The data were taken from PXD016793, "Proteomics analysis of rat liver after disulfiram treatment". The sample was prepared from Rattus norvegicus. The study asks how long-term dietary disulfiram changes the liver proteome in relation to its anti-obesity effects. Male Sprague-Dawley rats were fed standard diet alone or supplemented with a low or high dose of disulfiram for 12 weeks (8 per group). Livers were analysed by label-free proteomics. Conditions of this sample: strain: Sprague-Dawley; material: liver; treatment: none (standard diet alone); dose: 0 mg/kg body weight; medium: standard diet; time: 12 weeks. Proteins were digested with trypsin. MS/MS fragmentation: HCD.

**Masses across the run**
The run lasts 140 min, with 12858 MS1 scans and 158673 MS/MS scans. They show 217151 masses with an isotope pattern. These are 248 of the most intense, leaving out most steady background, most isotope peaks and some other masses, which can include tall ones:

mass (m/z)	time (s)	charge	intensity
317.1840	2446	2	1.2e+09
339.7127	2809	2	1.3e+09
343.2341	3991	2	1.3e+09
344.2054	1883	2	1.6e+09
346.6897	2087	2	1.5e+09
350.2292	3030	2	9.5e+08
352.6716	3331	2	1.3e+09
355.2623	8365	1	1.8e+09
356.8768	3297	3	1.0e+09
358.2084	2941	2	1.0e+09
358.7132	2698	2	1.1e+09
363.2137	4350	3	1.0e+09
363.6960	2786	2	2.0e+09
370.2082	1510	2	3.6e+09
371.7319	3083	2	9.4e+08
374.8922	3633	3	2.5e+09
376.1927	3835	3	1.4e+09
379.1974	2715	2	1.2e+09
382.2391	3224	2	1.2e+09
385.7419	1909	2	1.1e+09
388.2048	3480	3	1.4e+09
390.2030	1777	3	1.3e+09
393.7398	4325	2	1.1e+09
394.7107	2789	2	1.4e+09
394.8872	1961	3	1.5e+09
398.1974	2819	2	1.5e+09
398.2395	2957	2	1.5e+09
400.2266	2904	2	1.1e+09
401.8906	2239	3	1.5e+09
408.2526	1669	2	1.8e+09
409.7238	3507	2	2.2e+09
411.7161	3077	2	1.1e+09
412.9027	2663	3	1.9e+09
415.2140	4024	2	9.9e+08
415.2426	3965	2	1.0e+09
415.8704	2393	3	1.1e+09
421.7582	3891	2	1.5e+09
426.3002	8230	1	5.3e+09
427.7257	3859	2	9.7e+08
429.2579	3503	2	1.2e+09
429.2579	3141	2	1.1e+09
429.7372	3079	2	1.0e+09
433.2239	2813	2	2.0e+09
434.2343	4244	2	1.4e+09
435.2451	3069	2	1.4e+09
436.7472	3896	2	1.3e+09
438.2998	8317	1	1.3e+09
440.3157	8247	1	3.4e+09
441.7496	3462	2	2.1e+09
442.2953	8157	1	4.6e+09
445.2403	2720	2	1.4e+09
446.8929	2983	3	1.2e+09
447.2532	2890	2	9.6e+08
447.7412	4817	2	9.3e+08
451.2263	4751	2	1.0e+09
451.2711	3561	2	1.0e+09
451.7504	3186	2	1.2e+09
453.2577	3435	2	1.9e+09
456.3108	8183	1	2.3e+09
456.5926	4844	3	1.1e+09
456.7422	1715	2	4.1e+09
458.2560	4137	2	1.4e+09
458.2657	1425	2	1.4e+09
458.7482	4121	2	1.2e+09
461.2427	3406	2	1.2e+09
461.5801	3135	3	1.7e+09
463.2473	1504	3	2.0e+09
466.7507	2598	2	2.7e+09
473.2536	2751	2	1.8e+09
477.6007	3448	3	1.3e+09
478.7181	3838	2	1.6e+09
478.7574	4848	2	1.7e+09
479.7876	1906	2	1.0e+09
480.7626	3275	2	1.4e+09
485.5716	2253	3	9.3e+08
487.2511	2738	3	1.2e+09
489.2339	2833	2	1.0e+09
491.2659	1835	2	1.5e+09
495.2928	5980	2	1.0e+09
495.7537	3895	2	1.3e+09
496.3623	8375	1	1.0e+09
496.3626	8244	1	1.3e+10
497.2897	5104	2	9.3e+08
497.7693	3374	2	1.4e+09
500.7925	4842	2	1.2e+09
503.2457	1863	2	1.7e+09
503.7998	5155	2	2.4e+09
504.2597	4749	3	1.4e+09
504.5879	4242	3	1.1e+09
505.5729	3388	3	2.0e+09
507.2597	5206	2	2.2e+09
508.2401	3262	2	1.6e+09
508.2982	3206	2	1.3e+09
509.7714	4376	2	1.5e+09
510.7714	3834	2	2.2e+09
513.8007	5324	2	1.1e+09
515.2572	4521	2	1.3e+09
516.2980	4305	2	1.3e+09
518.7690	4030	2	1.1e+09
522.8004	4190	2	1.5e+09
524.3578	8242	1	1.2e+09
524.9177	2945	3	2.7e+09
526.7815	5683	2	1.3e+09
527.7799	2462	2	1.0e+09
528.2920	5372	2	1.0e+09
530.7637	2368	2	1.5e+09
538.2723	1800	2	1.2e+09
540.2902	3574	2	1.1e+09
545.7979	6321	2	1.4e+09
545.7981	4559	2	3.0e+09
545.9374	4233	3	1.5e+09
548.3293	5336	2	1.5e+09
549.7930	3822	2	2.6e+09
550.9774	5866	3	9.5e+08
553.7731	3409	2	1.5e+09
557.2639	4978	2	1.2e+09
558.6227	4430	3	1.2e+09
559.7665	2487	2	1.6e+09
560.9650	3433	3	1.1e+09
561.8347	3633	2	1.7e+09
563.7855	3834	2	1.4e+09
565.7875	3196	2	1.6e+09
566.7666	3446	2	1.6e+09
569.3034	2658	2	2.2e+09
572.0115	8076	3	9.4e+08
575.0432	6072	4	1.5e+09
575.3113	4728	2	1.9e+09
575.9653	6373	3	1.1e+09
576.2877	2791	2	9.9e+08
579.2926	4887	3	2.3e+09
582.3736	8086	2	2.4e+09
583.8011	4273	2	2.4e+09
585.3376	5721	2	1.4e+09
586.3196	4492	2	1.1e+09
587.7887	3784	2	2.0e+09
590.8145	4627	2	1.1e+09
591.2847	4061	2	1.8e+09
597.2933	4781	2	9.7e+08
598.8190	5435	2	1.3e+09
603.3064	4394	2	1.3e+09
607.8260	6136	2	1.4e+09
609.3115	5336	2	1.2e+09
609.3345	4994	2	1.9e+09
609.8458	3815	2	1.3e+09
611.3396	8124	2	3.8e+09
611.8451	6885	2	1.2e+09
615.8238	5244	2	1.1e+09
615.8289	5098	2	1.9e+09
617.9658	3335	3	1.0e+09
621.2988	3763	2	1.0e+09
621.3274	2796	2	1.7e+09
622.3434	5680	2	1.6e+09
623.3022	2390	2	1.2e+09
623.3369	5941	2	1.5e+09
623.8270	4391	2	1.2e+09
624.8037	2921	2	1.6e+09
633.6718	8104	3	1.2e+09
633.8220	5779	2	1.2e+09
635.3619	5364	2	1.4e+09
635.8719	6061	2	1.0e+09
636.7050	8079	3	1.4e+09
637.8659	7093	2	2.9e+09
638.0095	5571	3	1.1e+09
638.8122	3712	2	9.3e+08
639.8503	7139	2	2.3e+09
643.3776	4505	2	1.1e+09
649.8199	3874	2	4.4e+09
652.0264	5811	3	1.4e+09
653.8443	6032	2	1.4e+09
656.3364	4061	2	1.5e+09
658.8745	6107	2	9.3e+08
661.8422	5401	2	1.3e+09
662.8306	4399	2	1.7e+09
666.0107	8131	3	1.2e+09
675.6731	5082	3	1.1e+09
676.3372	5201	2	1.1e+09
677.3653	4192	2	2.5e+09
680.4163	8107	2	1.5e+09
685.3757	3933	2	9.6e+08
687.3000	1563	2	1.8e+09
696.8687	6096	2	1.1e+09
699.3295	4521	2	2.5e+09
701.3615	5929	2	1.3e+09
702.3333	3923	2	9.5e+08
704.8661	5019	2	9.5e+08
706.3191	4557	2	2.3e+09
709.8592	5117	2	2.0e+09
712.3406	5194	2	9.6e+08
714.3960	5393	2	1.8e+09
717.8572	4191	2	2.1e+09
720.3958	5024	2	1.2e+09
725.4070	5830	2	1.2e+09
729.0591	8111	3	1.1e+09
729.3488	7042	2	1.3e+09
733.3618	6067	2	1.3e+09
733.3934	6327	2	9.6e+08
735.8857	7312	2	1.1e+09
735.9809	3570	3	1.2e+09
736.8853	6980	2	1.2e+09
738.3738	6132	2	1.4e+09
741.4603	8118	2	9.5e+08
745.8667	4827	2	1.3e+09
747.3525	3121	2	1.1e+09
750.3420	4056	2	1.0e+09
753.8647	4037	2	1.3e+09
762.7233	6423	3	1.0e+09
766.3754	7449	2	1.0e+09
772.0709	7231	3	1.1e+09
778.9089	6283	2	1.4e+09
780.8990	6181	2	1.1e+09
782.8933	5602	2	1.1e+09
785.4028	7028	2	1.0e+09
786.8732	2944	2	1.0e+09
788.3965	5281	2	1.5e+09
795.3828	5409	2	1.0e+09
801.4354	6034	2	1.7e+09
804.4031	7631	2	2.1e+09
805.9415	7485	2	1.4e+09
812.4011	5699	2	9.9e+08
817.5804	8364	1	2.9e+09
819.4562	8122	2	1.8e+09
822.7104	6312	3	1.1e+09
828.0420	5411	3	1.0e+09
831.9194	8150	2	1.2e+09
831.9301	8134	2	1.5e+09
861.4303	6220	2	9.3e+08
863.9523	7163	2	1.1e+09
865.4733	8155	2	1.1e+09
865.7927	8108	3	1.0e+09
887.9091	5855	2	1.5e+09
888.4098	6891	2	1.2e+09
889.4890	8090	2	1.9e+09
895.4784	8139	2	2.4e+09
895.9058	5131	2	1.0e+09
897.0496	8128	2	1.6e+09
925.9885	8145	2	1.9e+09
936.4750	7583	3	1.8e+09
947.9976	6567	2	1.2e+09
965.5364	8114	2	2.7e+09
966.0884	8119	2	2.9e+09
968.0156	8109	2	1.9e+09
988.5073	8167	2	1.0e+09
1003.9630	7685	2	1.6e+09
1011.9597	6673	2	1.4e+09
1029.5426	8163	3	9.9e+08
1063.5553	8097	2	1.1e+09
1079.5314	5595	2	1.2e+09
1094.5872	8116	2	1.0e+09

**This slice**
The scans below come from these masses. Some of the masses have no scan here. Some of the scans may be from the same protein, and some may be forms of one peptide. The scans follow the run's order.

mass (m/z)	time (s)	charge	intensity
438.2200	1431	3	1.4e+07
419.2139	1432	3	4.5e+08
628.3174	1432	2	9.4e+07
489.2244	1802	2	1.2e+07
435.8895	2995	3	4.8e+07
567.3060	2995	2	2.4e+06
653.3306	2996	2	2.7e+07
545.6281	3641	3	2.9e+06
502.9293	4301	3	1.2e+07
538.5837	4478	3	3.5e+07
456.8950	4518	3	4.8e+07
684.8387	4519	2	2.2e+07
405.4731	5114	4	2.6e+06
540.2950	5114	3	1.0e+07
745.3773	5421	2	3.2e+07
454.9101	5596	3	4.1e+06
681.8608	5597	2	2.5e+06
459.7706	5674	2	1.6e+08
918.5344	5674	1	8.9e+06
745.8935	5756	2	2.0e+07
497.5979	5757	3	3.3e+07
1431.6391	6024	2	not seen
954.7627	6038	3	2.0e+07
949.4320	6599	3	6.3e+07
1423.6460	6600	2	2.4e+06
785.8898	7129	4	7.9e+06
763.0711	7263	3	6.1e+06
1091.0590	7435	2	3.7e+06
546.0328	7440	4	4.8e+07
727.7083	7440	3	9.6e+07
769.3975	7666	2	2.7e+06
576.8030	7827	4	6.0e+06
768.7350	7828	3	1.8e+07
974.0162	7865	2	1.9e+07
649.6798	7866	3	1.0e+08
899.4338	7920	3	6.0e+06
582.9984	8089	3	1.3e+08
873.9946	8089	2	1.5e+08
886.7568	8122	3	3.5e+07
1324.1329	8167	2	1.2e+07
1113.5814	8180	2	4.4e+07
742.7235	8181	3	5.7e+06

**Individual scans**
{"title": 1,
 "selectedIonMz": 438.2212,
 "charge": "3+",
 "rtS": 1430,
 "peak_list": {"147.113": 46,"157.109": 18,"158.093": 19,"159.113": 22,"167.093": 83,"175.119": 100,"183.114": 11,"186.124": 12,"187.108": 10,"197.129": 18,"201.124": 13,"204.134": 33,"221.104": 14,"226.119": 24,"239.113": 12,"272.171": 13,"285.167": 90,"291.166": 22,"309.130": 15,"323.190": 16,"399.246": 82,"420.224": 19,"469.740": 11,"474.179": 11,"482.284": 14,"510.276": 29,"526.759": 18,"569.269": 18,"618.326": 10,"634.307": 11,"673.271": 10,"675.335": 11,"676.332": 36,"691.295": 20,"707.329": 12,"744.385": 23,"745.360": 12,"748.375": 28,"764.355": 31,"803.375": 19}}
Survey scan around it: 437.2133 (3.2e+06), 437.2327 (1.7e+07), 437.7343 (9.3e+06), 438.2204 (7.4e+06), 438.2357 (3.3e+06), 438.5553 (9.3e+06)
Potential peptides:
- RQPQPHH[Carbamidomethyl]NEL	0.90
Peak identities:
285.167 → b2
469.740 → b7 2+
482.284 → a4
510.276 → b4
526.759 → b8 2+
569.269 → y4
744.385 → b6
803.375 → y6

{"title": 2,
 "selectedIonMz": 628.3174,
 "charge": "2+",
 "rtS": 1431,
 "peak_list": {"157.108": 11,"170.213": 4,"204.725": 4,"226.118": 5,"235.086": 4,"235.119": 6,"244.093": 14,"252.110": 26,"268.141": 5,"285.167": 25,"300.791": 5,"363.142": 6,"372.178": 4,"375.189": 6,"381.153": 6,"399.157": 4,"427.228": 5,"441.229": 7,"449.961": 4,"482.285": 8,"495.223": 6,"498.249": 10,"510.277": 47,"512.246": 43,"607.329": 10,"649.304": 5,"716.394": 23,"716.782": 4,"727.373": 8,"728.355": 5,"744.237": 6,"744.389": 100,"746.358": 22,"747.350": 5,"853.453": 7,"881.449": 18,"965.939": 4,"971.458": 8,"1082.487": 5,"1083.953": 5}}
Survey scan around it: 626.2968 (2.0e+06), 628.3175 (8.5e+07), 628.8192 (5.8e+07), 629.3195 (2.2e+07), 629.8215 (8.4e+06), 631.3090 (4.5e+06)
Relative to scan 1, this peptide measures about 57.02 Da lighter. Shared peaks include that scan's b2, b4 and b6. Moved by the same mass, divided by the ion's charge: that scan's b7 2+ to 441.229, b8 2+ to 498.249, y4 to 512.246, y6 to 746.358.
Potential peptides:
- RQPQPHHNEL	0.99
Peak identities:
226.118 → internal QP
235.119 → internal PH
244.093 → internal NE
252.110 → internal HN
268.141 → b2-NH3
285.167 → b2
363.142 → internal HNE-H2O
372.178 → internal PHH
375.189 → y3
381.153 → internal HNE
441.229 → b7 2+
482.285 → a4
495.223 → y4-NH3
498.249 → b8 2+
510.277 → b4
512.246 → y4
607.329 → b5
649.304 → y5
716.394 → a6
728.355 → y6-H2O
744.389 → b6
746.358 → y6
853.453 → a7
881.449 → b7
971.458 → y8
1082.487 → y9-NH3

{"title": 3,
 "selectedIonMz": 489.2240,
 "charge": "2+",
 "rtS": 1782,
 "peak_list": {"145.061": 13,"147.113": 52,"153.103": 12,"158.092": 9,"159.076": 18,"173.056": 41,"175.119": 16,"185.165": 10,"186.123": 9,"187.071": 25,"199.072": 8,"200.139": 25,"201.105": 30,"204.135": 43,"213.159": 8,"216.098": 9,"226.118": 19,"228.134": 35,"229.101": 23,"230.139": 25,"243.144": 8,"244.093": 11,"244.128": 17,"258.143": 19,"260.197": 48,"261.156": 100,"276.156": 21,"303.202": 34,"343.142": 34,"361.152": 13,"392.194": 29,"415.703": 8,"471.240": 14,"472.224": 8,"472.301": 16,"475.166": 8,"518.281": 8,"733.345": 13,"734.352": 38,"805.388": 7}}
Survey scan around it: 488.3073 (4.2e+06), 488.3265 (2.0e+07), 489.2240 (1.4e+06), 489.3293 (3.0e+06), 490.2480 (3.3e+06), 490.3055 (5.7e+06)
Potential peptides:
- DGASEEEIK	0.99
Peak identities:
145.061 → a2
147.113 → y1
173.056 → b2
216.098 → a3
244.093 → b3
260.197 → y2
475.166 → internal SEEE
518.281 → y4
734.352 → y6
805.388 → y7

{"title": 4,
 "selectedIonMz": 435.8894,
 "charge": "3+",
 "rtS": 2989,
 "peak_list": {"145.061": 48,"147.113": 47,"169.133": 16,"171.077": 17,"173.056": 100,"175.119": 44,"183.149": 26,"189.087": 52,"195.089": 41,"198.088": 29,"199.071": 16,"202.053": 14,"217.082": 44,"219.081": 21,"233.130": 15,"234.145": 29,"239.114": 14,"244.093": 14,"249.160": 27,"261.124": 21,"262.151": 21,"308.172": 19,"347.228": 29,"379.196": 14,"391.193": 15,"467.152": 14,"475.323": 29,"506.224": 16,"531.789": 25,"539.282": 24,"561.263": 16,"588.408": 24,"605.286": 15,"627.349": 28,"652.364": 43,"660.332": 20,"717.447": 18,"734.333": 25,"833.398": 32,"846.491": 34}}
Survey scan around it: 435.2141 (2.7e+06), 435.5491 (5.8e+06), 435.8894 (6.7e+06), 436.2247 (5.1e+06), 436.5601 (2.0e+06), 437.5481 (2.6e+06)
Relative to scan 3, the neutral mass is about 328.21 Da heavier. Shared peaks include that scan's b2, b3 and y1. Shifted by that mass: that scan's y2 to 588.408 (y5 here), y4 to 846.491 (y7 here).
Potential peptides:
- DGASEEEIKLSK	0.99
Peak identities:
145.061 → a2
147.113 → y1
173.056 → b2
234.145 → y2
244.093 → b3
347.228 → y3
475.323 → y4
531.789 → y9 2+
588.408 → y5
717.447 → y6
846.491 → y7

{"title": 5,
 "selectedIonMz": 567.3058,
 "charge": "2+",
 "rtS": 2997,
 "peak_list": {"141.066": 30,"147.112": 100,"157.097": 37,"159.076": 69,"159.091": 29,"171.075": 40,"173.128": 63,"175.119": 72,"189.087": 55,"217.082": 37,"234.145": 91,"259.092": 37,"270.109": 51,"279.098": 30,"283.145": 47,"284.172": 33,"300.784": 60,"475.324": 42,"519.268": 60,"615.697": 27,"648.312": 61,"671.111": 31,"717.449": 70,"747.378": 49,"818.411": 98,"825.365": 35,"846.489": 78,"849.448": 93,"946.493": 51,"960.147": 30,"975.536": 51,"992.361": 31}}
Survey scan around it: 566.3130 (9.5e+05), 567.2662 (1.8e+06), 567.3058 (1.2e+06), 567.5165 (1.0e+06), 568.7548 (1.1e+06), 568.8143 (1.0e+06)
Compared with scan 4, this peptide measures about 172.05 Da lighter. The two peak together, so the shorter may have broken off the longer in the ion source. Recurring here: scan 4's y1, y2, y4, y6 and y7.
Potential peptides:
- ASEEEIKLSK	0.99
Peak identities:
141.066 → b2-H2O
147.112 → y1
159.076 → b2
234.145 → y2
270.109 → b3-H2O
475.324 → y4
717.449 → y6
846.489 → y7
975.536 → y8

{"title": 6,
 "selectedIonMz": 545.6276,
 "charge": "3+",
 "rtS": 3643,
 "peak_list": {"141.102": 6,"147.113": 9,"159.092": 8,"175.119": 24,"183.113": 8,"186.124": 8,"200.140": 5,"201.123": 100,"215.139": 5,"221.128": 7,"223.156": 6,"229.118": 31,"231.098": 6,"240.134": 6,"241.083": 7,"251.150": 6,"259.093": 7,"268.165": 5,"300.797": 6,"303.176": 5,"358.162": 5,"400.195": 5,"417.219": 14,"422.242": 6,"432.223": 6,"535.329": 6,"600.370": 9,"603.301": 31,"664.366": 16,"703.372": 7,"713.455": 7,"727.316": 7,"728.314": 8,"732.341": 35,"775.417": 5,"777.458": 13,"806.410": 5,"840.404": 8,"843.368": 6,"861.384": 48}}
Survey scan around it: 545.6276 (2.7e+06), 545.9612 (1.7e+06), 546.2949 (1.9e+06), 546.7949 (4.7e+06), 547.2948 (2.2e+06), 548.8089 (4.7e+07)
Potential peptides:
- QKTEEELLEIM[Oxidation]KK	0.90
Peak identities:
147.113 → y1
240.134 → b2-NH3
268.165 → y4 2+
422.242 → y3
535.329 → y4
600.370 → y5-CH4SO
664.366 → y5
713.455 → y6-CH4SO
727.316 → b6-H2O
728.314 → b6-NH3
777.458 → y6
840.404 → b7-H2O
Another precursor seems to contribute: DLEEWNQR [z=2] - y1 175.119, b2 229.118, y2 303.176, b3 358.162, y3 417.219, y4 603.301, y5 732.341, y6 861.384

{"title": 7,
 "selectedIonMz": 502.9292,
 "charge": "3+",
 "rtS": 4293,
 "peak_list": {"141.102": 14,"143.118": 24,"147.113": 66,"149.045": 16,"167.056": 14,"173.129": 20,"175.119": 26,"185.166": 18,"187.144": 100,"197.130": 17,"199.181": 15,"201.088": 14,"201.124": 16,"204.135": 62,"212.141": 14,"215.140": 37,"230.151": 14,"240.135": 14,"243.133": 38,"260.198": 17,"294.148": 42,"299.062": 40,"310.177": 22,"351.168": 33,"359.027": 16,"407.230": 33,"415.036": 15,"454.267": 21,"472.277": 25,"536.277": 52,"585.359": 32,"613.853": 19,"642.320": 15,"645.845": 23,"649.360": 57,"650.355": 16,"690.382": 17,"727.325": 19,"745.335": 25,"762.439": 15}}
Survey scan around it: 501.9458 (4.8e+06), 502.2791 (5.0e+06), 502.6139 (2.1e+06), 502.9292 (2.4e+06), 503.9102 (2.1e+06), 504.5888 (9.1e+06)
Relative to scan 6, the neutral mass is about 128.10 Da lighter. Shared peaks include that scan's y1. Shifted by that mass: scan 6's y3 to 294.148 (y2 here), y4 to 407.230 (y3 here), y5 to 536.277 (y4 here), y6 to 649.360 (y5 here).
Potential peptides:
- QKTEEELLEIM[Oxidation]K	0.99
Peak identities:
147.113 → y1
230.151 → y2-CH4SO
240.135 → b2-NH3
294.148 → y2
407.230 → y3
472.277 → y4-CH4SO
536.277 → y4
585.359 → y5-CH4SO
649.360 → y5
727.325 → b6-H2O
745.335 → b6
762.439 → y6

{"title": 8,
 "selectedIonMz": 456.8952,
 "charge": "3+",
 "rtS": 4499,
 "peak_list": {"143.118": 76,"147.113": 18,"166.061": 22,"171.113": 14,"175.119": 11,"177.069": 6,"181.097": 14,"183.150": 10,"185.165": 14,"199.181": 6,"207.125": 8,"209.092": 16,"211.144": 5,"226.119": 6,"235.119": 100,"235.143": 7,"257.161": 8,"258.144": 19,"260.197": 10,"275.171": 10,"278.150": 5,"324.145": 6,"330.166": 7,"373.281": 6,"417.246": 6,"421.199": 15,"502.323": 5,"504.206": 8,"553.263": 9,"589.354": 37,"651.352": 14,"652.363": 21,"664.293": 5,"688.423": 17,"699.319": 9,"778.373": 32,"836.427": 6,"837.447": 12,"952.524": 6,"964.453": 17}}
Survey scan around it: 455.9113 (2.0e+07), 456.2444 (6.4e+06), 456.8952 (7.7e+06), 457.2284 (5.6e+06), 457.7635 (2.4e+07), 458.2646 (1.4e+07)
Potential peptides:
- GLPHWPQYDQK	0.99
Peak identities:
143.118 → a2
147.113 → y1
171.113 → b2
257.161 → y2-H2O
258.144 → y2-NH3
275.171 → y2
421.199 → internal PHW
504.206 → internal PQYD
553.263 → y4
664.293 → y5-NH3
778.373 → y6
964.453 → y7

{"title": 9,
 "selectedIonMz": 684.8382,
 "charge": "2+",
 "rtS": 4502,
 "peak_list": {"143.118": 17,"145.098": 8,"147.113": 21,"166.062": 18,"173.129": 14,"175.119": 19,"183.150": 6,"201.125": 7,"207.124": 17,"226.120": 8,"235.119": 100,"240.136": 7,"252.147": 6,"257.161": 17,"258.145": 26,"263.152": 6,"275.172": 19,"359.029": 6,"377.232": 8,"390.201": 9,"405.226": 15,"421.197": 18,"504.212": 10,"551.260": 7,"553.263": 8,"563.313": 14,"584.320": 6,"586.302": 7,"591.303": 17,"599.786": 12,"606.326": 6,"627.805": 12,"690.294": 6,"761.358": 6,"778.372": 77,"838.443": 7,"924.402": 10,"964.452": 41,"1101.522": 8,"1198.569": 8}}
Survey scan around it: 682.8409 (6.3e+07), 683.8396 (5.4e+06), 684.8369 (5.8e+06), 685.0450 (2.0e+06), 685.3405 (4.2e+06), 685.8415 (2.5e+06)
Same neutral mass as scan 8, at another charge and at about the same time. Recurring here: that scan's y1, y2, y4, y6 and y7.
Potential peptides:
- GLPHWPQYDQK	0.99
Peak identities:
143.118 → a2
147.113 → y1
207.124 → internal PH-CO
226.120 → internal PQ
235.119 → internal PH
257.161 → y2-H2O
258.145 → y2-NH3
275.172 → y2
377.232 → a4
390.201 → y3
405.226 → b4
421.197 → internal PHW
504.212 → internal PQYD
551.260 → y8 2+
553.263 → y4
563.313 → a5
591.303 → b5
599.786 → y9 2+
761.358 → y6-NH3
778.372 → y6
964.452 → y7
1101.522 → y8
1198.569 → y9

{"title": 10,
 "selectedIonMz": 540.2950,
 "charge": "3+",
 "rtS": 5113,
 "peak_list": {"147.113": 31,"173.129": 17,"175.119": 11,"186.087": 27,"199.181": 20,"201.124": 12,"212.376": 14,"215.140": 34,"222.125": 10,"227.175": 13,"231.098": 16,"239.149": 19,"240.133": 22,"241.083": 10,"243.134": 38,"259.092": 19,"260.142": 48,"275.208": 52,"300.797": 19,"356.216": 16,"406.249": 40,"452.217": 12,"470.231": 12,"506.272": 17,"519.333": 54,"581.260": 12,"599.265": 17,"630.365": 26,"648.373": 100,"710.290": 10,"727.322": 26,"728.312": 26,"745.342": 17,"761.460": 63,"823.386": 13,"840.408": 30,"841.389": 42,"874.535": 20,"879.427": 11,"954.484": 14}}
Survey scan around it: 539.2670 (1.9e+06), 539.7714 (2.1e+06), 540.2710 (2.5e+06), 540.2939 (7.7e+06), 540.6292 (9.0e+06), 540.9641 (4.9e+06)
Against scan 6, this peptide measures about 16.00 Da lighter. Recurring here: scan 6's y1. Moved by the same mass: scan 6's y3 to 406.249, y4 to 519.333, y5 to 648.373, y6 to 761.460.
Potential peptides:
- QKTEEELLEIMKK	0.99
Peak identities:
147.113 → y1
199.181 → internal LL-CO
215.140 → internal EL-CO
227.175 → internal LL
231.098 → internal TE
239.149 → b2-H2O
240.133 → b2-NH3
241.083 → internal EE-H2O
243.134 → internal EL
259.092 → internal EE
260.142 → internal MK
275.208 → y2
356.216 → internal ELL
406.249 → y3
519.333 → y4
599.265 → b5-NH3
630.365 → y5-H2O
648.373 → y5
727.322 → b6-H2O
728.312 → b6-NH3
745.342 → b6
761.460 → y6
840.408 → b7-H2O
841.389 → b7-NH3
874.535 → y7
954.484 → b8-NH3

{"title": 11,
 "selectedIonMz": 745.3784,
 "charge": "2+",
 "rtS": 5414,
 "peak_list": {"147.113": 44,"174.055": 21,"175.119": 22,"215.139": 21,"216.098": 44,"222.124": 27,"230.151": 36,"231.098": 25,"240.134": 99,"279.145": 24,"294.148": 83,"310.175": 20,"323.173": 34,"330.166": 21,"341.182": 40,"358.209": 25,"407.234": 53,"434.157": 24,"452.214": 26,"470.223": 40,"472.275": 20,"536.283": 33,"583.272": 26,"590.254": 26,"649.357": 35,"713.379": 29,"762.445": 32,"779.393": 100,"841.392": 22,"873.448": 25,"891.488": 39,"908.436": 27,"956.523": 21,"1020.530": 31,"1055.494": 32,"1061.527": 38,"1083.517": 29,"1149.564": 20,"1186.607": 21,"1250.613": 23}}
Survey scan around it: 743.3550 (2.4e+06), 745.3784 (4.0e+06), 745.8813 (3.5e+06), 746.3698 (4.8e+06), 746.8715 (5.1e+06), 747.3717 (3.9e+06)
Compared with scan 7, the neutral mass is about 17.02 Da lighter. Recurring here: that scan's y1, y2, y3, y5 and y6.
Potential peptides:
- [Gln->pyro-Glu]-QKTEEELLEIM[Oxidation]K	0.99
Peak identities:
147.113 → y1
222.124 → b2-H2O
230.151 → y2-CH4SO
231.098 → internal TE
240.134 → b2
294.148 → y2
323.173 → b3-H2O
341.182 → b3
407.234 → y3
452.214 → b4-H2O
470.223 → b4
472.275 → y4-CH4SO
649.357 → y5
713.379 → precursor-CH4SO 2+
762.445 → y6
841.392 → b7
891.488 → y7
956.523 → y8-CH4SO
1020.530 → y8
1083.517 → b9
1149.564 → y9
1250.613 → y10

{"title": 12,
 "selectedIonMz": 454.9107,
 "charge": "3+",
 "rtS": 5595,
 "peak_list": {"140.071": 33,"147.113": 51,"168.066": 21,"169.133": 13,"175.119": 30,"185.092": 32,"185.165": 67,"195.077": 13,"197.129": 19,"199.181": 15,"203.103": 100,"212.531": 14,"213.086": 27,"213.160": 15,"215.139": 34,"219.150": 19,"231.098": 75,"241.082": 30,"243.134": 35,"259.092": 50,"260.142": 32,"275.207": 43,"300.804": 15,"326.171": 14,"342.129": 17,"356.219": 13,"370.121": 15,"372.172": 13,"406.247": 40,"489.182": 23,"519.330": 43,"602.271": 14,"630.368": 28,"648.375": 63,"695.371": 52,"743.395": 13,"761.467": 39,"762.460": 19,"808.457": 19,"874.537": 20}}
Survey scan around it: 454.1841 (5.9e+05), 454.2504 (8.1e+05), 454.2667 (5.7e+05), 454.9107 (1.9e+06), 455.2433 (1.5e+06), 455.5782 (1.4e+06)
Relative to scan 10, the neutral mass is about 256.15 Da lighter. Recurring here: that scan's y1, y2, y3, y4, y5, y6 and y7. Shifted by that mass: that scan's b6 to 489.182 (b4 here).
Potential peptides:
- TEEELLEIMKK	0.99
Peak identities:
147.113 → y1
203.103 → a2
213.086 → b2-H2O
215.139 → internal EL-CO
231.098 → b2
241.082 → internal EE-H2O
243.134 → internal EL
259.092 → internal EE
260.142 → internal MK
275.207 → y2
342.129 → b3-H2O
356.219 → internal ELL
406.247 → y3
489.182 → b4
519.330 → y4
602.271 → b5
630.368 → y5-H2O
648.375 → y5
761.467 → y6
874.537 → y7

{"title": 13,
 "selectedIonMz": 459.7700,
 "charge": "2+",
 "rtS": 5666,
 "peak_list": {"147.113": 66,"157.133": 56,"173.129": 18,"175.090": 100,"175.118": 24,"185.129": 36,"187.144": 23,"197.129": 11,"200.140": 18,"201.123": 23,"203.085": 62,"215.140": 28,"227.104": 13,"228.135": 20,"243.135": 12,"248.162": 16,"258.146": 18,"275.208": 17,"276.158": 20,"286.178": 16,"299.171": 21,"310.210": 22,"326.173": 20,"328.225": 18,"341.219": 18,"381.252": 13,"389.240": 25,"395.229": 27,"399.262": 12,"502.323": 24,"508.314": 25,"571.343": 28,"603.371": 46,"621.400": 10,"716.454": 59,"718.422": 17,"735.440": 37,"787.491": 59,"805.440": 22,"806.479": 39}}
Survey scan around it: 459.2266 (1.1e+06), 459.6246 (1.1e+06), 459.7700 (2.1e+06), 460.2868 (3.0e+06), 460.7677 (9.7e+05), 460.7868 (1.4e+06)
Potential peptides:
- MAITLLEK	0.99
Peak identities:
147.113 → y1
175.090 → a2
187.144 → internal IT-CO
197.129 → internal IT-H2O
203.085 → b2
215.140 → internal IT
243.135 → internal LE
258.146 → y2-H2O
276.158 → y2
286.178 → internal AIT
310.210 → internal ITL-H2O
328.225 → internal ITL
389.240 → y3
399.262 → internal AITL
502.323 → y4
603.371 → y5
716.454 → y6
787.491 → y7
Another precursor seems to contribute: LANILFTK [z=2] - b2 185.129, y2 248.162, b3 299.171, y3 395.229, y4 508.314, y5 621.400, y6 735.440, y7 806.479

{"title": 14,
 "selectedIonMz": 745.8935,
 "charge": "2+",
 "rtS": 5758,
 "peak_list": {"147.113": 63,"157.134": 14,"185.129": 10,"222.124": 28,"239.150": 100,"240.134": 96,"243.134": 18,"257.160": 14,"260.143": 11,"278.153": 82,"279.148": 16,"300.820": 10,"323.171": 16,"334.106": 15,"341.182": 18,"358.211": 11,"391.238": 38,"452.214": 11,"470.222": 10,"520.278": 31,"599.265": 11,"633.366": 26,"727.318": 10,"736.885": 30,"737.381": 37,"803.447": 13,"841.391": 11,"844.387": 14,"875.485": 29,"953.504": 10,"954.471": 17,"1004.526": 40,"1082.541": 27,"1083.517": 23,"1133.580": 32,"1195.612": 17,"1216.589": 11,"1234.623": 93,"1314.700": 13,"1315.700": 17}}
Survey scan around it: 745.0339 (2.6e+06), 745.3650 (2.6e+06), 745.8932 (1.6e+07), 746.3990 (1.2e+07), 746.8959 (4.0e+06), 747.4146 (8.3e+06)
Against scan 7, this peptide measures about 15.99 Da lighter. Recurring here: that scan's y1. Shifted by that mass: that scan's y2 to 278.153, y3 to 391.238, y4 to 520.278, y5 to 633.366.
Potential peptides:
- QKTEEELLEIMK	0.99
Peak identities:
147.113 → y1
239.150 → b2-H2O
240.134 → b2-NH3
243.134 → internal EL
257.160 → b2
260.143 → y2-H2O
278.153 → y2
341.182 → b3-NH3
358.211 → b3
391.238 → y3
470.222 → b4-NH3
520.278 → y4
599.265 → b5-NH3
633.366 → y5
727.318 → b6-H2O
736.885 → precursor-H2O 2+
737.381 → precursor-NH3 2+
841.391 → b7-NH3
875.485 → y7
953.504 → b8-H2O
954.471 → b8-NH3
1004.526 → y8
1082.541 → b9-H2O
1083.517 → b9-NH3
1133.580 → y9
1195.612 → b10-H2O
1216.589 → y10-H2O
1234.623 → y10

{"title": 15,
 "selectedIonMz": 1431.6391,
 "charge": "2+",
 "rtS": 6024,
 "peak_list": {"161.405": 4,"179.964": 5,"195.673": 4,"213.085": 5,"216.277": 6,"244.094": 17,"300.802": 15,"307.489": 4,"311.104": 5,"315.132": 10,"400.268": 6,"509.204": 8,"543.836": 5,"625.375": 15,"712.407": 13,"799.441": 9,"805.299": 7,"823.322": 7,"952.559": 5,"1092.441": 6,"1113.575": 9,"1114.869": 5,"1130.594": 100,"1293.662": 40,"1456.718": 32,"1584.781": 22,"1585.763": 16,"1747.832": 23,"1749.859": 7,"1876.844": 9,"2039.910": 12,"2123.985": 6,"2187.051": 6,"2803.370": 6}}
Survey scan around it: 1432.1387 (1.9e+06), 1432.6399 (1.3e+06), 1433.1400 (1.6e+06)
Potential peptides:
- DAGAPTYM[Oxidation]YEYQYYPSFSSPQRPK	0.99
Peak identities:
244.094 → b3
311.104 → internal YM[Oxidation]
315.132 → b4
400.268 → y3
509.204 → internal PTYM[Oxidation]
625.375 → y5
712.407 → y6
799.441 → y7
823.322 → b8
1113.575 → y10-NH3
1130.594 → y10
1293.662 → y11
1456.718 → y12
1584.781 → y13
1747.832 → y14
2039.910 → y16

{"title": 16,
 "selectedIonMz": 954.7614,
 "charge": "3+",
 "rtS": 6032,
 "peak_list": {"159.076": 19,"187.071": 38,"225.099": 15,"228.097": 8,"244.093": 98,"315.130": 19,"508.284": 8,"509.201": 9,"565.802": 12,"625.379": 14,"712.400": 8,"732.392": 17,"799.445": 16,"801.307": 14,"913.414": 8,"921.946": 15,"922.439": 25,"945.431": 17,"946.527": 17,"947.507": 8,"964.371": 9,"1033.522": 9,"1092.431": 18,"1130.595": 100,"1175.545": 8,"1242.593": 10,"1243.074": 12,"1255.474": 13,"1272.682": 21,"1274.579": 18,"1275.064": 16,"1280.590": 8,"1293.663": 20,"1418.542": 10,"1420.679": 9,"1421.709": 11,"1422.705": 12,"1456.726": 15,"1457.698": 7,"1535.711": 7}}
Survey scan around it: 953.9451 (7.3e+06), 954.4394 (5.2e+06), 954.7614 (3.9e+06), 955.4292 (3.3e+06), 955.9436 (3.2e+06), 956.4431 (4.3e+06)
Same neutral mass as scan 15, at another charge and at about the same time. Shared peaks include that scan's b3, b4, y5, y7, y10, y11 and y12.
Potential peptides:
- DAGAPTYM[Oxidation]YEYQYYPSFSSPQRPK	0.90
Peak identities:
159.076 → a2
187.071 → b2
244.093 → b3
315.130 → b4
565.802 → y10 2+
625.379 → y5
799.445 → y7
1130.595 → y10
1274.579 → y20 2+
1293.663 → y11
1456.726 → y12

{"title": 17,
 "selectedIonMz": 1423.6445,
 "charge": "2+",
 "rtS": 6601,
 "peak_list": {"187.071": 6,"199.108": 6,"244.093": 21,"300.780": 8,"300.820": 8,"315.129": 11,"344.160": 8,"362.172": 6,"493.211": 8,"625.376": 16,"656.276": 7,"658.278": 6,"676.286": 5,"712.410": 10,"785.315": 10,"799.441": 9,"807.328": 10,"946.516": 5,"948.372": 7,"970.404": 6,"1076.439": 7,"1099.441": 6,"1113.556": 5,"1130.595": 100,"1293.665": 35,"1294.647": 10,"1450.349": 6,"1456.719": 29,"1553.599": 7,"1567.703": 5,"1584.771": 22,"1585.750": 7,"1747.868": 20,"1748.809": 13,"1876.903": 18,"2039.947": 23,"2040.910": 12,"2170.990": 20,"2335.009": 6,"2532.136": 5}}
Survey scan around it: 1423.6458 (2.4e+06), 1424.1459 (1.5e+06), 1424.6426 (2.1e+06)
Compared with scan 16, the neutral mass is about 15.99 Da lighter. Recurring here: that scan's b2, b3, b4, y5, y7, y10, y11 and y12.
Potential peptides:
- DAGAPTYMYEYQYYPSFSSPQRPK	0.99
Peak identities:
187.071 → b2
199.108 → internal PT
244.093 → b3
315.129 → b4
344.160 → internal PTY-H2O
362.172 → internal PTY
493.211 → internal PTYM
625.376 → y5
656.276 → internal PTYMY
658.278 → b7-H2O
676.286 → b7
712.410 → y6
785.315 → internal PTYMYE
799.441 → y7
807.328 → b8
946.516 → y8
970.404 → b9
1099.441 → b10
1113.556 → y10-NH3
1130.595 → y10
1293.665 → y11
1456.719 → y12
1553.599 → b13
1584.771 → y13
1747.868 → y14
1876.903 → y15
2039.947 → y16
2170.990 → y17
2532.136 → y20

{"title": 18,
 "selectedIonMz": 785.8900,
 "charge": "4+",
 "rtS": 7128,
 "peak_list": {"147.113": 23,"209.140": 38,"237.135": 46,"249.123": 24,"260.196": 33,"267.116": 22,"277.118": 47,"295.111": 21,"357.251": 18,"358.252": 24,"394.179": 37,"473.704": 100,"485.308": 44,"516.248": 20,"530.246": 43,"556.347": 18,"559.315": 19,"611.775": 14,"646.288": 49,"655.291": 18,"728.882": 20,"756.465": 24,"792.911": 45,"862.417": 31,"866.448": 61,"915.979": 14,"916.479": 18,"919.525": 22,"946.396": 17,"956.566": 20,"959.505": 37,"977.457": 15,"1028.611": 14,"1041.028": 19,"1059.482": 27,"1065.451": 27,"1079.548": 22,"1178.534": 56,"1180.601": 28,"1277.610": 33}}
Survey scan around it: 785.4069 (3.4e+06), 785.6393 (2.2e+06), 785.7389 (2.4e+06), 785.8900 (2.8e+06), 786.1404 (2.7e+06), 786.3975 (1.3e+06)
Potential peptides:
- HVVGDHADDLYSVFGAPILRDGASEEEIK with an M+1 precursor	0.90
Peak identities:
147.113 → y1
209.140 → a2
237.135 → b2
260.196 → y2
473.704 → b9 2+
530.246 → b10 2+
611.775 → b11 2+
646.288 → b12-H2O 2+
655.291 → b12 2+
728.882 → y13 2+
792.911 → y15 2+
862.417 → y8
866.448 → y16 2+
915.979 → y17 2+
916.479 → y17 2+ iso1
946.396 → b9
959.505 → y18 2+
1041.028 → y19 2+
1059.482 → b10

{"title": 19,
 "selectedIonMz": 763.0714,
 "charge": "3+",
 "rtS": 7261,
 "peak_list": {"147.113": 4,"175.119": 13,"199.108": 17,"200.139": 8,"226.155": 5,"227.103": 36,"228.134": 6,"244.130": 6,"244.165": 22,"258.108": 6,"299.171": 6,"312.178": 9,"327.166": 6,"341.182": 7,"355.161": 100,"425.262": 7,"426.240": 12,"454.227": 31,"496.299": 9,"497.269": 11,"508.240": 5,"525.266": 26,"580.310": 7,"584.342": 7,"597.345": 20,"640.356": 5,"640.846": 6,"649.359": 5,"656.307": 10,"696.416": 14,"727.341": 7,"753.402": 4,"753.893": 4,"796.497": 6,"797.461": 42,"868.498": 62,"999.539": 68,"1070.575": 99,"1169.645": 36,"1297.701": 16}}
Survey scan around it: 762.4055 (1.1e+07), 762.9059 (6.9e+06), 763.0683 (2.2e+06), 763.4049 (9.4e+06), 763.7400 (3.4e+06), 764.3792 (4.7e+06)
Potential peptides:
- ESYHFLSTVVDNVVLPKDPK	0.60
- other	0.40
Peak identities:
147.113 → y1
226.155 → y2-H2O
244.165 → y2
341.182 → y3-H2O
496.299 → y9-H2O 2+
584.342 → y5
796.497 → y7
1070.575 → y19-H2O 2+

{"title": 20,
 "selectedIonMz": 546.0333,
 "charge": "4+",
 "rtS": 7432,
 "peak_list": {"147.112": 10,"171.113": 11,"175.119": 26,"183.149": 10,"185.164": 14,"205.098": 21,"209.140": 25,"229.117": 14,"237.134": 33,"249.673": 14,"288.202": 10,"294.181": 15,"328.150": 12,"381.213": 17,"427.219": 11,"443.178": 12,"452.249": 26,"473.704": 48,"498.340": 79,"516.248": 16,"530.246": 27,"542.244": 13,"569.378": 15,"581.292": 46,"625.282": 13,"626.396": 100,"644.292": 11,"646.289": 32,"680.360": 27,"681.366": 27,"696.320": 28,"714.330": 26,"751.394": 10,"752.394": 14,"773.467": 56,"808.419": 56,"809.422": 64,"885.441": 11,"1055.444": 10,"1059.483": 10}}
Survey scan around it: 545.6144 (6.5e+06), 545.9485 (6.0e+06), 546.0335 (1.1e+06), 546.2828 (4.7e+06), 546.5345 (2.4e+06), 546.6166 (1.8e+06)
Potential peptides:
- HVVGDHADDLYSVFGAPILR	0.90
Peak identities:
175.119 → y1
205.098 → internal FG
209.140 → a2
229.117 → internal DL
237.134 → b2
249.673 → y4 2+
288.202 → y2
473.704 → b9 2+
498.340 → y4
530.246 → b10 2+
569.378 → y5
626.396 → y6
646.289 → b12-H2O 2+
773.467 → y7
1059.483 → b10
Another precursor seems to contribute: DPTEVTAIGAVEASFK [z=3] - y1 147.112, y2 294.181, y3 381.213, b4 443.178, y4 452.249, b5 542.244, y5 581.292, y6 680.360, b7 714.330, y7 751.394, y8 808.419

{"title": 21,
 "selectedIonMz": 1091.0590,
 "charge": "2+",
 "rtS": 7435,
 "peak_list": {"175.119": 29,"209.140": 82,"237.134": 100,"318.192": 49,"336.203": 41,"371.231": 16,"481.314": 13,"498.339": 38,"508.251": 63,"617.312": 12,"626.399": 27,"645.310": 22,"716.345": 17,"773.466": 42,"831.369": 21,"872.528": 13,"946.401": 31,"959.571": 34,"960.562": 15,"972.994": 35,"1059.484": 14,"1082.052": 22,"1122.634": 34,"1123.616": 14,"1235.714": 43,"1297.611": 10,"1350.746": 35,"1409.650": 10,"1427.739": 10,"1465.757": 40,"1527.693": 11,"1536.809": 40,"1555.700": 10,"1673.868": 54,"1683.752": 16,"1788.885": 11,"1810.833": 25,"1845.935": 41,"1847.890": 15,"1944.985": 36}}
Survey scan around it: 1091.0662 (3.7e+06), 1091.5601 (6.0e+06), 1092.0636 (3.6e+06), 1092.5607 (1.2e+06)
The same neutral mass as scan 20, in a different charge state and at about the same time. Shared peaks include that scan's b2, b10, y1, y4, y6 and y7.
Potential peptides:
- HVVGDHADDLYSVFGAPILR	0.99
Peak identities:
175.119 → y1
209.140 → a2
237.134 → b2
318.192 → b3-H2O
336.203 → b3
481.314 → y4-NH3
498.339 → y4
508.251 → b5
617.312 → a6
626.399 → y6
645.310 → b6
716.345 → b7
773.466 → y7
831.369 → b8
872.528 → y8
946.401 → b9
959.571 → y9
972.994 → y18 2+
1059.484 → b10
1082.052 → precursor-H2O 2+
1122.634 → y10
1235.714 → y11
1350.746 → y12
1465.757 → y13
1536.809 → y14
1555.700 → b14
1673.868 → y15
1683.752 → b16
1788.885 → y16
1845.935 → y17
1944.985 → y18

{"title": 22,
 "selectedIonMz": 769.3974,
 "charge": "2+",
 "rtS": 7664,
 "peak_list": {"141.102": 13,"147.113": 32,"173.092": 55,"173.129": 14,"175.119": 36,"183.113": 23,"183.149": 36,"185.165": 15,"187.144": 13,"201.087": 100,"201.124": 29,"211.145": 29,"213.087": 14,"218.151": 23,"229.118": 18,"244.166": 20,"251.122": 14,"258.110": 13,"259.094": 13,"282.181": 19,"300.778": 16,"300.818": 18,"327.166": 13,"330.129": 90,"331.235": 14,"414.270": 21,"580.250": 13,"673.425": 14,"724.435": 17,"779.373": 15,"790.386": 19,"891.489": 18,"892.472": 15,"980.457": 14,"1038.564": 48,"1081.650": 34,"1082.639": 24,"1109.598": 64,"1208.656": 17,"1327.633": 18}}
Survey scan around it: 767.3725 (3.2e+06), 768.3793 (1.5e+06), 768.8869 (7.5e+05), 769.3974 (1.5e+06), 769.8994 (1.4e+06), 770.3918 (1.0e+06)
Potential peptides:
- AEEVAFW[Dioxidation]TQLLAK	0.90
Peak identities:
147.113 → y1
173.092 → a2
201.087 → b2
201.124 → y2-NH3
218.151 → y2
229.118 → internal EV
259.094 → internal EE
330.129 → b3
331.235 → y3
673.425 → y6
891.489 → y7
1038.564 → y8
1109.598 → y9

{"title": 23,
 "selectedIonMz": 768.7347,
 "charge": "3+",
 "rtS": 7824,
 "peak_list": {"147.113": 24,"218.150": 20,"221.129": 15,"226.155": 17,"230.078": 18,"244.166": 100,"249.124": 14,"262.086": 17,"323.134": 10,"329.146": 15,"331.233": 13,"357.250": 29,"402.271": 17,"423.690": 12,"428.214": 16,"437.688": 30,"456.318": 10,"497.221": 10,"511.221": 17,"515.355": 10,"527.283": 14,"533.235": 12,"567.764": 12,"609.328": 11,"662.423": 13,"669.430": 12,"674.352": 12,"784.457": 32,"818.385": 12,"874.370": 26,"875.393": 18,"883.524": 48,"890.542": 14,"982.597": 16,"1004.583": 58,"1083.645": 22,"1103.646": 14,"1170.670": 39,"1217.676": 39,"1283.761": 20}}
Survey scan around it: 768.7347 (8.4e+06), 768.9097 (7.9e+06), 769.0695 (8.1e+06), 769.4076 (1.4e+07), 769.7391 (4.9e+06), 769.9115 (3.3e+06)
Potential peptides:
- DNKESYHFLSTVVDNVVLPK	0.99
Peak identities:
147.113 → y1
226.155 → y2-H2O
230.078 → b2
244.166 → y2
329.146 → internal VDN
357.250 → y3
428.214 → internal VVDN
437.688 → b7 2+
456.318 → y4
511.221 → b8 2+
567.764 → b9 2+
669.430 → y6
784.457 → y7
818.385 → b14 2+
874.370 → b7
883.524 → y8
982.597 → y9
1083.645 → y10
1170.670 → y11
1283.761 → y12

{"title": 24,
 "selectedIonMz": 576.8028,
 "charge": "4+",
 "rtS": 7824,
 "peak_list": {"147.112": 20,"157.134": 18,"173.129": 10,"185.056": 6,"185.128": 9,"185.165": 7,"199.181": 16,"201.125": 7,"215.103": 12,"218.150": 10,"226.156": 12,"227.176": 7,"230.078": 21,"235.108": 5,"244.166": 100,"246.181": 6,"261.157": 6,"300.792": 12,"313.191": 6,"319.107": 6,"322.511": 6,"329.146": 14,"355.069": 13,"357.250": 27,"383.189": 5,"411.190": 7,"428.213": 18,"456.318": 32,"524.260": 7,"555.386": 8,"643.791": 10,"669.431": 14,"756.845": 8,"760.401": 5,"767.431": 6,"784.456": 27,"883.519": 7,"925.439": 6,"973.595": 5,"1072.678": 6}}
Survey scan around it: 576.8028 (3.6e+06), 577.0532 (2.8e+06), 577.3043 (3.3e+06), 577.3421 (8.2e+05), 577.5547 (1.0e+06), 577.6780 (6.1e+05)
The same neutral mass as scan 23, in a different charge state and at about the same time. Recurring here: that scan's b2, y1, y2, y3, y4, y6, y7 and y8.
Potential peptides:
- DNKESYHFLSTVVDNVVLPK	0.90
Peak identities:
147.112 → y1
173.129 → internal LS-CO
201.125 → internal LS
215.103 → internal VD
226.156 → y2-H2O
230.078 → b2
235.108 → b4-H2O 2+
244.166 → y2
261.157 → internal FL
329.146 → internal VDN
357.250 → y3
428.213 → internal VVDN
456.318 → y4
555.386 → y5
669.431 → y6
767.431 → y7-NH3
784.456 → y7
883.519 → y8

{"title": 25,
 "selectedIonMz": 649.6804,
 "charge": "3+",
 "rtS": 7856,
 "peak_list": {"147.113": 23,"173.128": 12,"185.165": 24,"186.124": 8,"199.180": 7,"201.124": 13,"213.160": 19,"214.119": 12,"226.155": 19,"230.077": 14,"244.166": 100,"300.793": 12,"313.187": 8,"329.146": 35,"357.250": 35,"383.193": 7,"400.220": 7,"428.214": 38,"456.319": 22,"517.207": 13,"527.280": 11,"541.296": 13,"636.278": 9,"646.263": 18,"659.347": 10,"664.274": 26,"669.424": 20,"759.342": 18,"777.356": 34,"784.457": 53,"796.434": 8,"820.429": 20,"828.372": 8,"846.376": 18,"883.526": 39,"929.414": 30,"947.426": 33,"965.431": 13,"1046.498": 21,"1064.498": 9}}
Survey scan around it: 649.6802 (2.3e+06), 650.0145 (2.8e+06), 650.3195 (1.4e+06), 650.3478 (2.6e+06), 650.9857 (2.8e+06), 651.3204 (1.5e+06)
Against scan 24, the neutral mass is about 357.16 Da lighter. The peaks in common include scan 24's y1, y2, y3, y4, y6, y7 and y8.
Potential peptides:
- ESYHFLSTVVDNVVLPK	0.99
Peak identities:
147.113 → y1
173.128 → internal LS-CO
185.165 → internal VL-CO
186.124 → internal NV-CO
201.124 → internal LS
213.160 → internal VL
214.119 → internal NV
226.155 → y2-H2O
230.077 → internal DN
244.166 → y2
313.187 → internal NVV
329.146 → internal VDN
357.250 → y3
428.214 → internal VVDN
456.319 → y4
517.207 → b4
636.278 → a5
646.263 → b5-H2O
664.274 → b5
669.424 → y6
759.342 → b6-H2O
777.356 → b6
784.457 → y7
846.376 → b7-H2O
883.526 → y8
947.426 → b8-H2O
965.431 → b8
1046.498 → b9-H2O
1064.498 → b9

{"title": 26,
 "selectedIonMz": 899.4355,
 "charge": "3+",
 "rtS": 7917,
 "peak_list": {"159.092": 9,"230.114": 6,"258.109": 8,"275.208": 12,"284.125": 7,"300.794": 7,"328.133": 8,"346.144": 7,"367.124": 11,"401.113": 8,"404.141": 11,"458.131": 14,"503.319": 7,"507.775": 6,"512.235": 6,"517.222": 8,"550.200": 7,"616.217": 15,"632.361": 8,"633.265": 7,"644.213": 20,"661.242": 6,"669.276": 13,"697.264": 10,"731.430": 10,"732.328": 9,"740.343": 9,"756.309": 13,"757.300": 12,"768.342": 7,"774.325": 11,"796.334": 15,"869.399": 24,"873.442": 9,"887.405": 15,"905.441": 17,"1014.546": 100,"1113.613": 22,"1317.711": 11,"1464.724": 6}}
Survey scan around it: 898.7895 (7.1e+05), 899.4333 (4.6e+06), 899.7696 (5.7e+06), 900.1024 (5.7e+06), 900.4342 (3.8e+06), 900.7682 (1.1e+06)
Potential peptides:
- QEC[Carbamidomethyl]GWLLPTM[Oxidation]M[Oxidation]GFVPADVELDKK	0.99
Peak identities:
159.092 → imm(W)
230.114 → a2
258.109 → b2
275.208 → y2
284.125 → internal PAD
328.133 → internal PTM[Oxidation]-H2O
346.144 → internal PTM[Oxidation]
401.113 → b3-NH3
404.141 → internal C[Carbamidomethyl]GW
458.131 → b4-NH3
503.319 → y4
507.775 → y9 2+
512.235 → internal PADVE
517.222 → internal C[Carbamidomethyl]GWL
550.200 → internal PTM[Oxidation]M[Oxidation]G
632.361 → y5
644.213 → b5-NH3
661.242 → b5
697.264 → internal PTM[Oxidation]M[Oxidation]GF
731.430 → y6
756.309 → b6-H2O
757.300 → b6-NH3
774.325 → b6
869.399 → b7-H2O
873.442 → y16-CH4SO 2+
887.405 → b7
905.441 → y16 2+
1014.546 → y9
1113.613 → y10
1317.711 → y12

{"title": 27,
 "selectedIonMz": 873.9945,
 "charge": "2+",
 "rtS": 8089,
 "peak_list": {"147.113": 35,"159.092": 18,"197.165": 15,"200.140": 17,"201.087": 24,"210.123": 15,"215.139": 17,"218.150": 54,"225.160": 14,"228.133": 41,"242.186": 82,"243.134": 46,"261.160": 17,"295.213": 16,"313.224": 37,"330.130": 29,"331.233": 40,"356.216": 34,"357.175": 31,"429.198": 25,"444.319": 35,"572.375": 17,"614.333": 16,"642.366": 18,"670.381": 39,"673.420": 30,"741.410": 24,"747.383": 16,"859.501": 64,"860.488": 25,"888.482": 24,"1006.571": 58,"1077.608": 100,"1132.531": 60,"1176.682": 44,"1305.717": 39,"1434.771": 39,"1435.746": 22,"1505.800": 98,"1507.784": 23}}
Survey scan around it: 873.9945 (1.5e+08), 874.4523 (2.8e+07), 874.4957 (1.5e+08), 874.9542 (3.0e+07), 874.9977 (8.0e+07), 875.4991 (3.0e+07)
Against scan 22, the neutral mass is about 209.19 Da heavier. The peaks in common include scan 22's y1, y2, y3 and y6.
Potential peptides:
- LKAEEVAFWTQLLAK	0.99
Peak identities:
147.113 → y1
159.092 → imm(W)
200.140 → y2-H2O
201.087 → internal AE
218.150 → y2
225.160 → b2-NH3
242.186 → b2
295.213 → b3-H2O
313.224 → b3
330.130 → internal AEE
331.233 → y3
429.198 → internal AEEV
444.319 → y4
572.375 → y5
670.381 → b6
673.420 → y6
741.410 → b7
859.501 → y7
860.488 → a8
888.482 → b8
1006.571 → y8
1077.608 → y9
1176.682 → y10
1305.717 → y11
1434.771 → y12
1505.800 → y13

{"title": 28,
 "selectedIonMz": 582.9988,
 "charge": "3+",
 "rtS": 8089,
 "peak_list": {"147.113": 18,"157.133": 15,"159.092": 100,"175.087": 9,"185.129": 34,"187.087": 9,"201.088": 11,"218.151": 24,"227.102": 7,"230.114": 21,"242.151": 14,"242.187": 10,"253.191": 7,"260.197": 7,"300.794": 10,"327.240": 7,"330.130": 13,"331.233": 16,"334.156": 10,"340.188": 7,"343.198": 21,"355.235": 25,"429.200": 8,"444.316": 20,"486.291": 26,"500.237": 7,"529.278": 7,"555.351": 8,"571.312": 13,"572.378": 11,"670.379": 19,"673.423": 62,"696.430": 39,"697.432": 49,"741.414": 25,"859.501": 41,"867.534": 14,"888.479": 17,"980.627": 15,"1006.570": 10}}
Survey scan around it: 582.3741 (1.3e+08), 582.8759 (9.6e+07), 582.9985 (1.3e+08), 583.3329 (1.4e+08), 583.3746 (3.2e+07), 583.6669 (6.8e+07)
Same neutral mass as scan 27, in a different charge state and at about the same time. Recurring here: that scan's y1, y2, y3, y4, y5, y6, y7 and y8.
Potential peptides:
- LKAEEVAFWTQLLAK	0.99
Peak identities:
147.113 → y1
157.133 → internal LA-CO
159.092 → imm(W)
185.129 → internal LA
201.088 → internal AE
218.151 → y2
230.114 → internal TQ
242.151 → internal QL
242.187 → b2
330.130 → internal AEE
331.233 → y3
334.156 → internal FW
343.198 → internal TQL
355.235 → internal QLL
429.200 → internal AEEV
444.316 → y4
529.278 → b9-NH3 2+
555.351 → y5-NH3
571.312 → b5
572.378 → y5
670.379 → b6
673.423 → y6
741.414 → b7
859.501 → y7
888.479 → b8
1006.570 → y8

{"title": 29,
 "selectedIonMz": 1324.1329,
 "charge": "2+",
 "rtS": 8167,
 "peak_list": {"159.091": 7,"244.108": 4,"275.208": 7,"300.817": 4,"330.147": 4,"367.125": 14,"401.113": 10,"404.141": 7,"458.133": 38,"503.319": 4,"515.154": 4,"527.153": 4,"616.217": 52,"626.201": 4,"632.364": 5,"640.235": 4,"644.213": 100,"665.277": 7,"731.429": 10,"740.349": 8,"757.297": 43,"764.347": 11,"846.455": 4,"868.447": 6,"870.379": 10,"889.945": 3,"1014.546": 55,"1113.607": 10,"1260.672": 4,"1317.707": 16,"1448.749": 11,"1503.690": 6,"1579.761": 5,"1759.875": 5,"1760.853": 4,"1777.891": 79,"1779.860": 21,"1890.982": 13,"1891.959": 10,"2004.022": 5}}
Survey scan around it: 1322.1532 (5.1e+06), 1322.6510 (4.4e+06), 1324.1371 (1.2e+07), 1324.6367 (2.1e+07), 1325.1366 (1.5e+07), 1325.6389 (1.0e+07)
Compared with scan 26, the neutral mass is about 49.03 Da lighter. The peaks in common include that scan's y2, y4, y5, y6, y9, y10 and y12.
Potential peptides:
- [Gln->pyro-Glu]-QEC[Carbamidomethyl]GWLLPTMMGFVPADVELDKK	0.99
Peak identities:
159.091 → imm(W)
244.108 → internal GW
275.208 → y2
330.147 → internal PTM
401.113 → b3
404.141 → internal C[Carbamidomethyl]GW
458.133 → b4
503.319 → y4
616.217 → a5
626.201 → b5-H2O
632.364 → y5
644.213 → b5
665.277 → internal PTMMGF
731.429 → y6
757.297 → b6
846.455 → y7
870.379 → b7
1014.546 → y9
1113.607 → y10
1260.672 → y11
1317.707 → y12
1448.749 → y13
1579.761 → y14
1759.875 → y16-H2O
1760.853 → y16-NH3
1777.891 → y16
1890.982 → y17

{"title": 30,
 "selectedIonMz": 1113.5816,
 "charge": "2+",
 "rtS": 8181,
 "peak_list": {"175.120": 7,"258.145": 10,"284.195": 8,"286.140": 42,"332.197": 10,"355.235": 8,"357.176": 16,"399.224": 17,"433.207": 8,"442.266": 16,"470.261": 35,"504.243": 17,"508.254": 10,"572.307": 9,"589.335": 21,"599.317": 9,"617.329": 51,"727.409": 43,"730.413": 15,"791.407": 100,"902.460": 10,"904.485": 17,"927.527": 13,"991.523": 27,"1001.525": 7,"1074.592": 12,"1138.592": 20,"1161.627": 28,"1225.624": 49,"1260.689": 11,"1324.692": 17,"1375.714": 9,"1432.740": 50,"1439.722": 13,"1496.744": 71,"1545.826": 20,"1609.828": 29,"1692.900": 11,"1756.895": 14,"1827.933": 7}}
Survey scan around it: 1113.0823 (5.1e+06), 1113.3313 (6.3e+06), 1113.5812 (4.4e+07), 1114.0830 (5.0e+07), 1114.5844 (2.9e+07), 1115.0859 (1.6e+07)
Potential peptides:
- DGILAFIGDVSFSIPSVM[Oxidation]VSR	0.99
Peak identities:
175.120 → y1
258.145 → a3
284.195 → internal GIL
286.140 → b3
332.197 → internal LAF
355.235 → internal GILA
399.224 → b4
433.207 → internal FIGD
442.266 → a5
470.261 → b5
508.254 → y4
589.335 → a6
599.317 → b6-H2O
617.329 → b6
727.409 → y7-CH4SO
730.413 → b7
791.407 → y7
902.460 → b9
904.485 → y8
927.527 → y9-CH4SO
991.523 → y9
1001.525 → b10
1074.592 → y10-CH4SO
1138.592 → y10
1161.627 → y11-CH4SO
1225.624 → y11
1260.689 → y12-CH4SO
1324.692 → y12
1375.714 → y13-CH4SO
1432.740 → y14-CH4SO
1439.722 → y13
1496.744 → y14
1545.826 → y15-CH4SO
1609.828 → y15
1692.900 → y16-CH4SO
1756.895 → y16
1827.933 → y17

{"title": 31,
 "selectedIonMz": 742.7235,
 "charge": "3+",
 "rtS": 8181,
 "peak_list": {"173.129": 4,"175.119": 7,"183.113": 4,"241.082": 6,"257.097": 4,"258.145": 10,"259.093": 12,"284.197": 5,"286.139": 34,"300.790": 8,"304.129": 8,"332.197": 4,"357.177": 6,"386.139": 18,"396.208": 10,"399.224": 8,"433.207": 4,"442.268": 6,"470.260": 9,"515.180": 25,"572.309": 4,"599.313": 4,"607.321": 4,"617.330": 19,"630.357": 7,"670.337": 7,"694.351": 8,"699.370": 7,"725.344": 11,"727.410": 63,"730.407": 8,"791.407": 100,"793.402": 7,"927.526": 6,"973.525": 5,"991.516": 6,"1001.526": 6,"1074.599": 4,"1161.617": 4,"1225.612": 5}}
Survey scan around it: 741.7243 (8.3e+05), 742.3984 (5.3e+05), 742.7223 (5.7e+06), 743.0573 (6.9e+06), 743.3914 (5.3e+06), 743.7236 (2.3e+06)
The same neutral mass as scan 30, at another charge and at about the same time. Recurring here: scan 30's b5, b6, b7, b10, y1, y7, y9 and y11.
Potential peptides:
- DGILAFIGDVSFSIPSVM[Oxidation]VSR	0.99
Peak identities:
175.119 → y1
258.145 → a3
284.197 → internal GIL
286.139 → b3
332.197 → internal LAF
396.208 → y7 2+
399.224 → b4
433.207 → internal FIGD
442.268 → a5
470.260 → b5
599.313 → b6-H2O
607.321 → y5
617.330 → b6
630.357 → y6-CH4SO
694.351 → y6
727.410 → y7-CH4SO
730.407 → b7
791.407 → y7
927.526 → y9-CH4SO
973.525 → y9-H2O
991.516 → y9
1001.526 → b10
1074.599 → y10-CH4SO
1161.617 → y11-CH4SO
1225.612 → y11

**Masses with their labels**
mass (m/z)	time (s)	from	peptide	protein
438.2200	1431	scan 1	RQPQPHH[Carbamidomethyl]NEL	Ces1f (or a close relative)
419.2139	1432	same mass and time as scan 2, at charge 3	RQPQPHHNEL	Ces1f (or a close relative)
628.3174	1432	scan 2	RQPQPHHNEL	Ces1f (or a close relative)
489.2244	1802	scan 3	DGASEEEIK	Ces1f (or a close relative)
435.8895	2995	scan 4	DGASEEEIKLSK	Ces1f (or a close relative)
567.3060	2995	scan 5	ASEEEIKLSK	Ces1f (or a close relative)
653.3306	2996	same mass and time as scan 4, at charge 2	DGASEEEIKLSK	Ces1f (or a close relative)
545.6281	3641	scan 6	QKTEEELLEIM[Oxidation]KK	Ces1f
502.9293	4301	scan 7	QKTEEELLEIM[Oxidation]K	Ces1f
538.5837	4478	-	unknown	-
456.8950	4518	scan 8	GLPHWPQYDQK	Ces1f (or a close relative)
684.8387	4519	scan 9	GLPHWPQYDQK	Ces1f (or a close relative)
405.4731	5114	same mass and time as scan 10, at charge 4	QKTEEELLEIMKK	Ces1f
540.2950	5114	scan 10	QKTEEELLEIMKK	Ces1f
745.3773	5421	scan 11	[Gln->pyro-Glu]-QKTEEELLEIM[Oxidation]K	Ces1f
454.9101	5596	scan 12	TEEELLEIMKK	Ces1f
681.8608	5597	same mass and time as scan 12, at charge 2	TEEELLEIMKK	Ces1f
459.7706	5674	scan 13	MAITLLEK	Ces1f
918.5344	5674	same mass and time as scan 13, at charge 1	MAITLLEK	Ces1f
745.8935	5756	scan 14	QKTEEELLEIMK	Ces1f
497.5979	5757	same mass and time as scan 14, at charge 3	QKTEEELLEIMK	Ces1f
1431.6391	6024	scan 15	DAGAPTYM[Oxidation]YEYQYYPSFSSPQRPK	Ces1f
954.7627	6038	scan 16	DAGAPTYM[Oxidation]YEYQYYPSFSSPQRPK	Ces1f
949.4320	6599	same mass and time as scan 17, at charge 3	DAGAPTYMYEYQYYPSFSSPQRPK	Ces1f
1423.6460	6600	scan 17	DAGAPTYMYEYQYYPSFSSPQRPK	Ces1f
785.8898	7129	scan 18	HVVGDHADDLYSVFGAPILRDGASEEEIK with an M+1 precursor	Ces1f
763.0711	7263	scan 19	ESYHFLSTVVDNVVLPKDPK (uncertain)	Ces1f, if the peptide is right
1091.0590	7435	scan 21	HVVGDHADDLYSVFGAPILR	Ces1f
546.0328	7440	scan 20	HVVGDHADDLYSVFGAPILR	Ces1f
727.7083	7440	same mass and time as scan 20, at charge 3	HVVGDHADDLYSVFGAPILR	Ces1f
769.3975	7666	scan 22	AEEVAFW[Dioxidation]TQLLAK	Ces1f (or a close relative)
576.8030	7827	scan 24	DNKESYHFLSTVVDNVVLPK	Ces1f
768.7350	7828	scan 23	DNKESYHFLSTVVDNVVLPK	Ces1f
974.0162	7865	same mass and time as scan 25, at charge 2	ESYHFLSTVVDNVVLPK	Ces1f
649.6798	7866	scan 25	ESYHFLSTVVDNVVLPK	Ces1f
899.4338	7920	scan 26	QEC[Carbamidomethyl]GWLLPTM[Oxidation]M[Oxidation]GFVPADVELDKK	Ces1f
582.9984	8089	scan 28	LKAEEVAFWTQLLAK	Ces1f (or a close relative)
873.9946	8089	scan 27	LKAEEVAFWTQLLAK	Ces1f (or a close relative)
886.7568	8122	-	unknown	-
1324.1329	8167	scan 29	[Gln->pyro-Glu]-QEC[Carbamidomethyl]GWLLPTMMGFVPADVELDKK	Ces1f
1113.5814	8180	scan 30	DGILAFIGDVSFSIPSVM[Oxidation]VSR	Ces1f
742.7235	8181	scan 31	DGILAFIGDVSFSIPSVM[Oxidation]VSR	Ces1f

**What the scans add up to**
- Scans 1, 2, 3, 4, 5, 6, 7, 8, 9, 10, 11, 12, 13, 14, 15, 16, 17, 18, 20, 21, 22, 23, 24, 25, 26, 27, 28, 29, 30 and 31: 18 peptides of Liver carboxylesterase 1F (Ces1f, Q64573). These scans cover residues 287-299, 310-329, 352-382, 413-433, 437-492, 511-521 and 537-561 of its 561 residues. 7 of the peptides could also come from a close relative. Scan 19 may belong here too.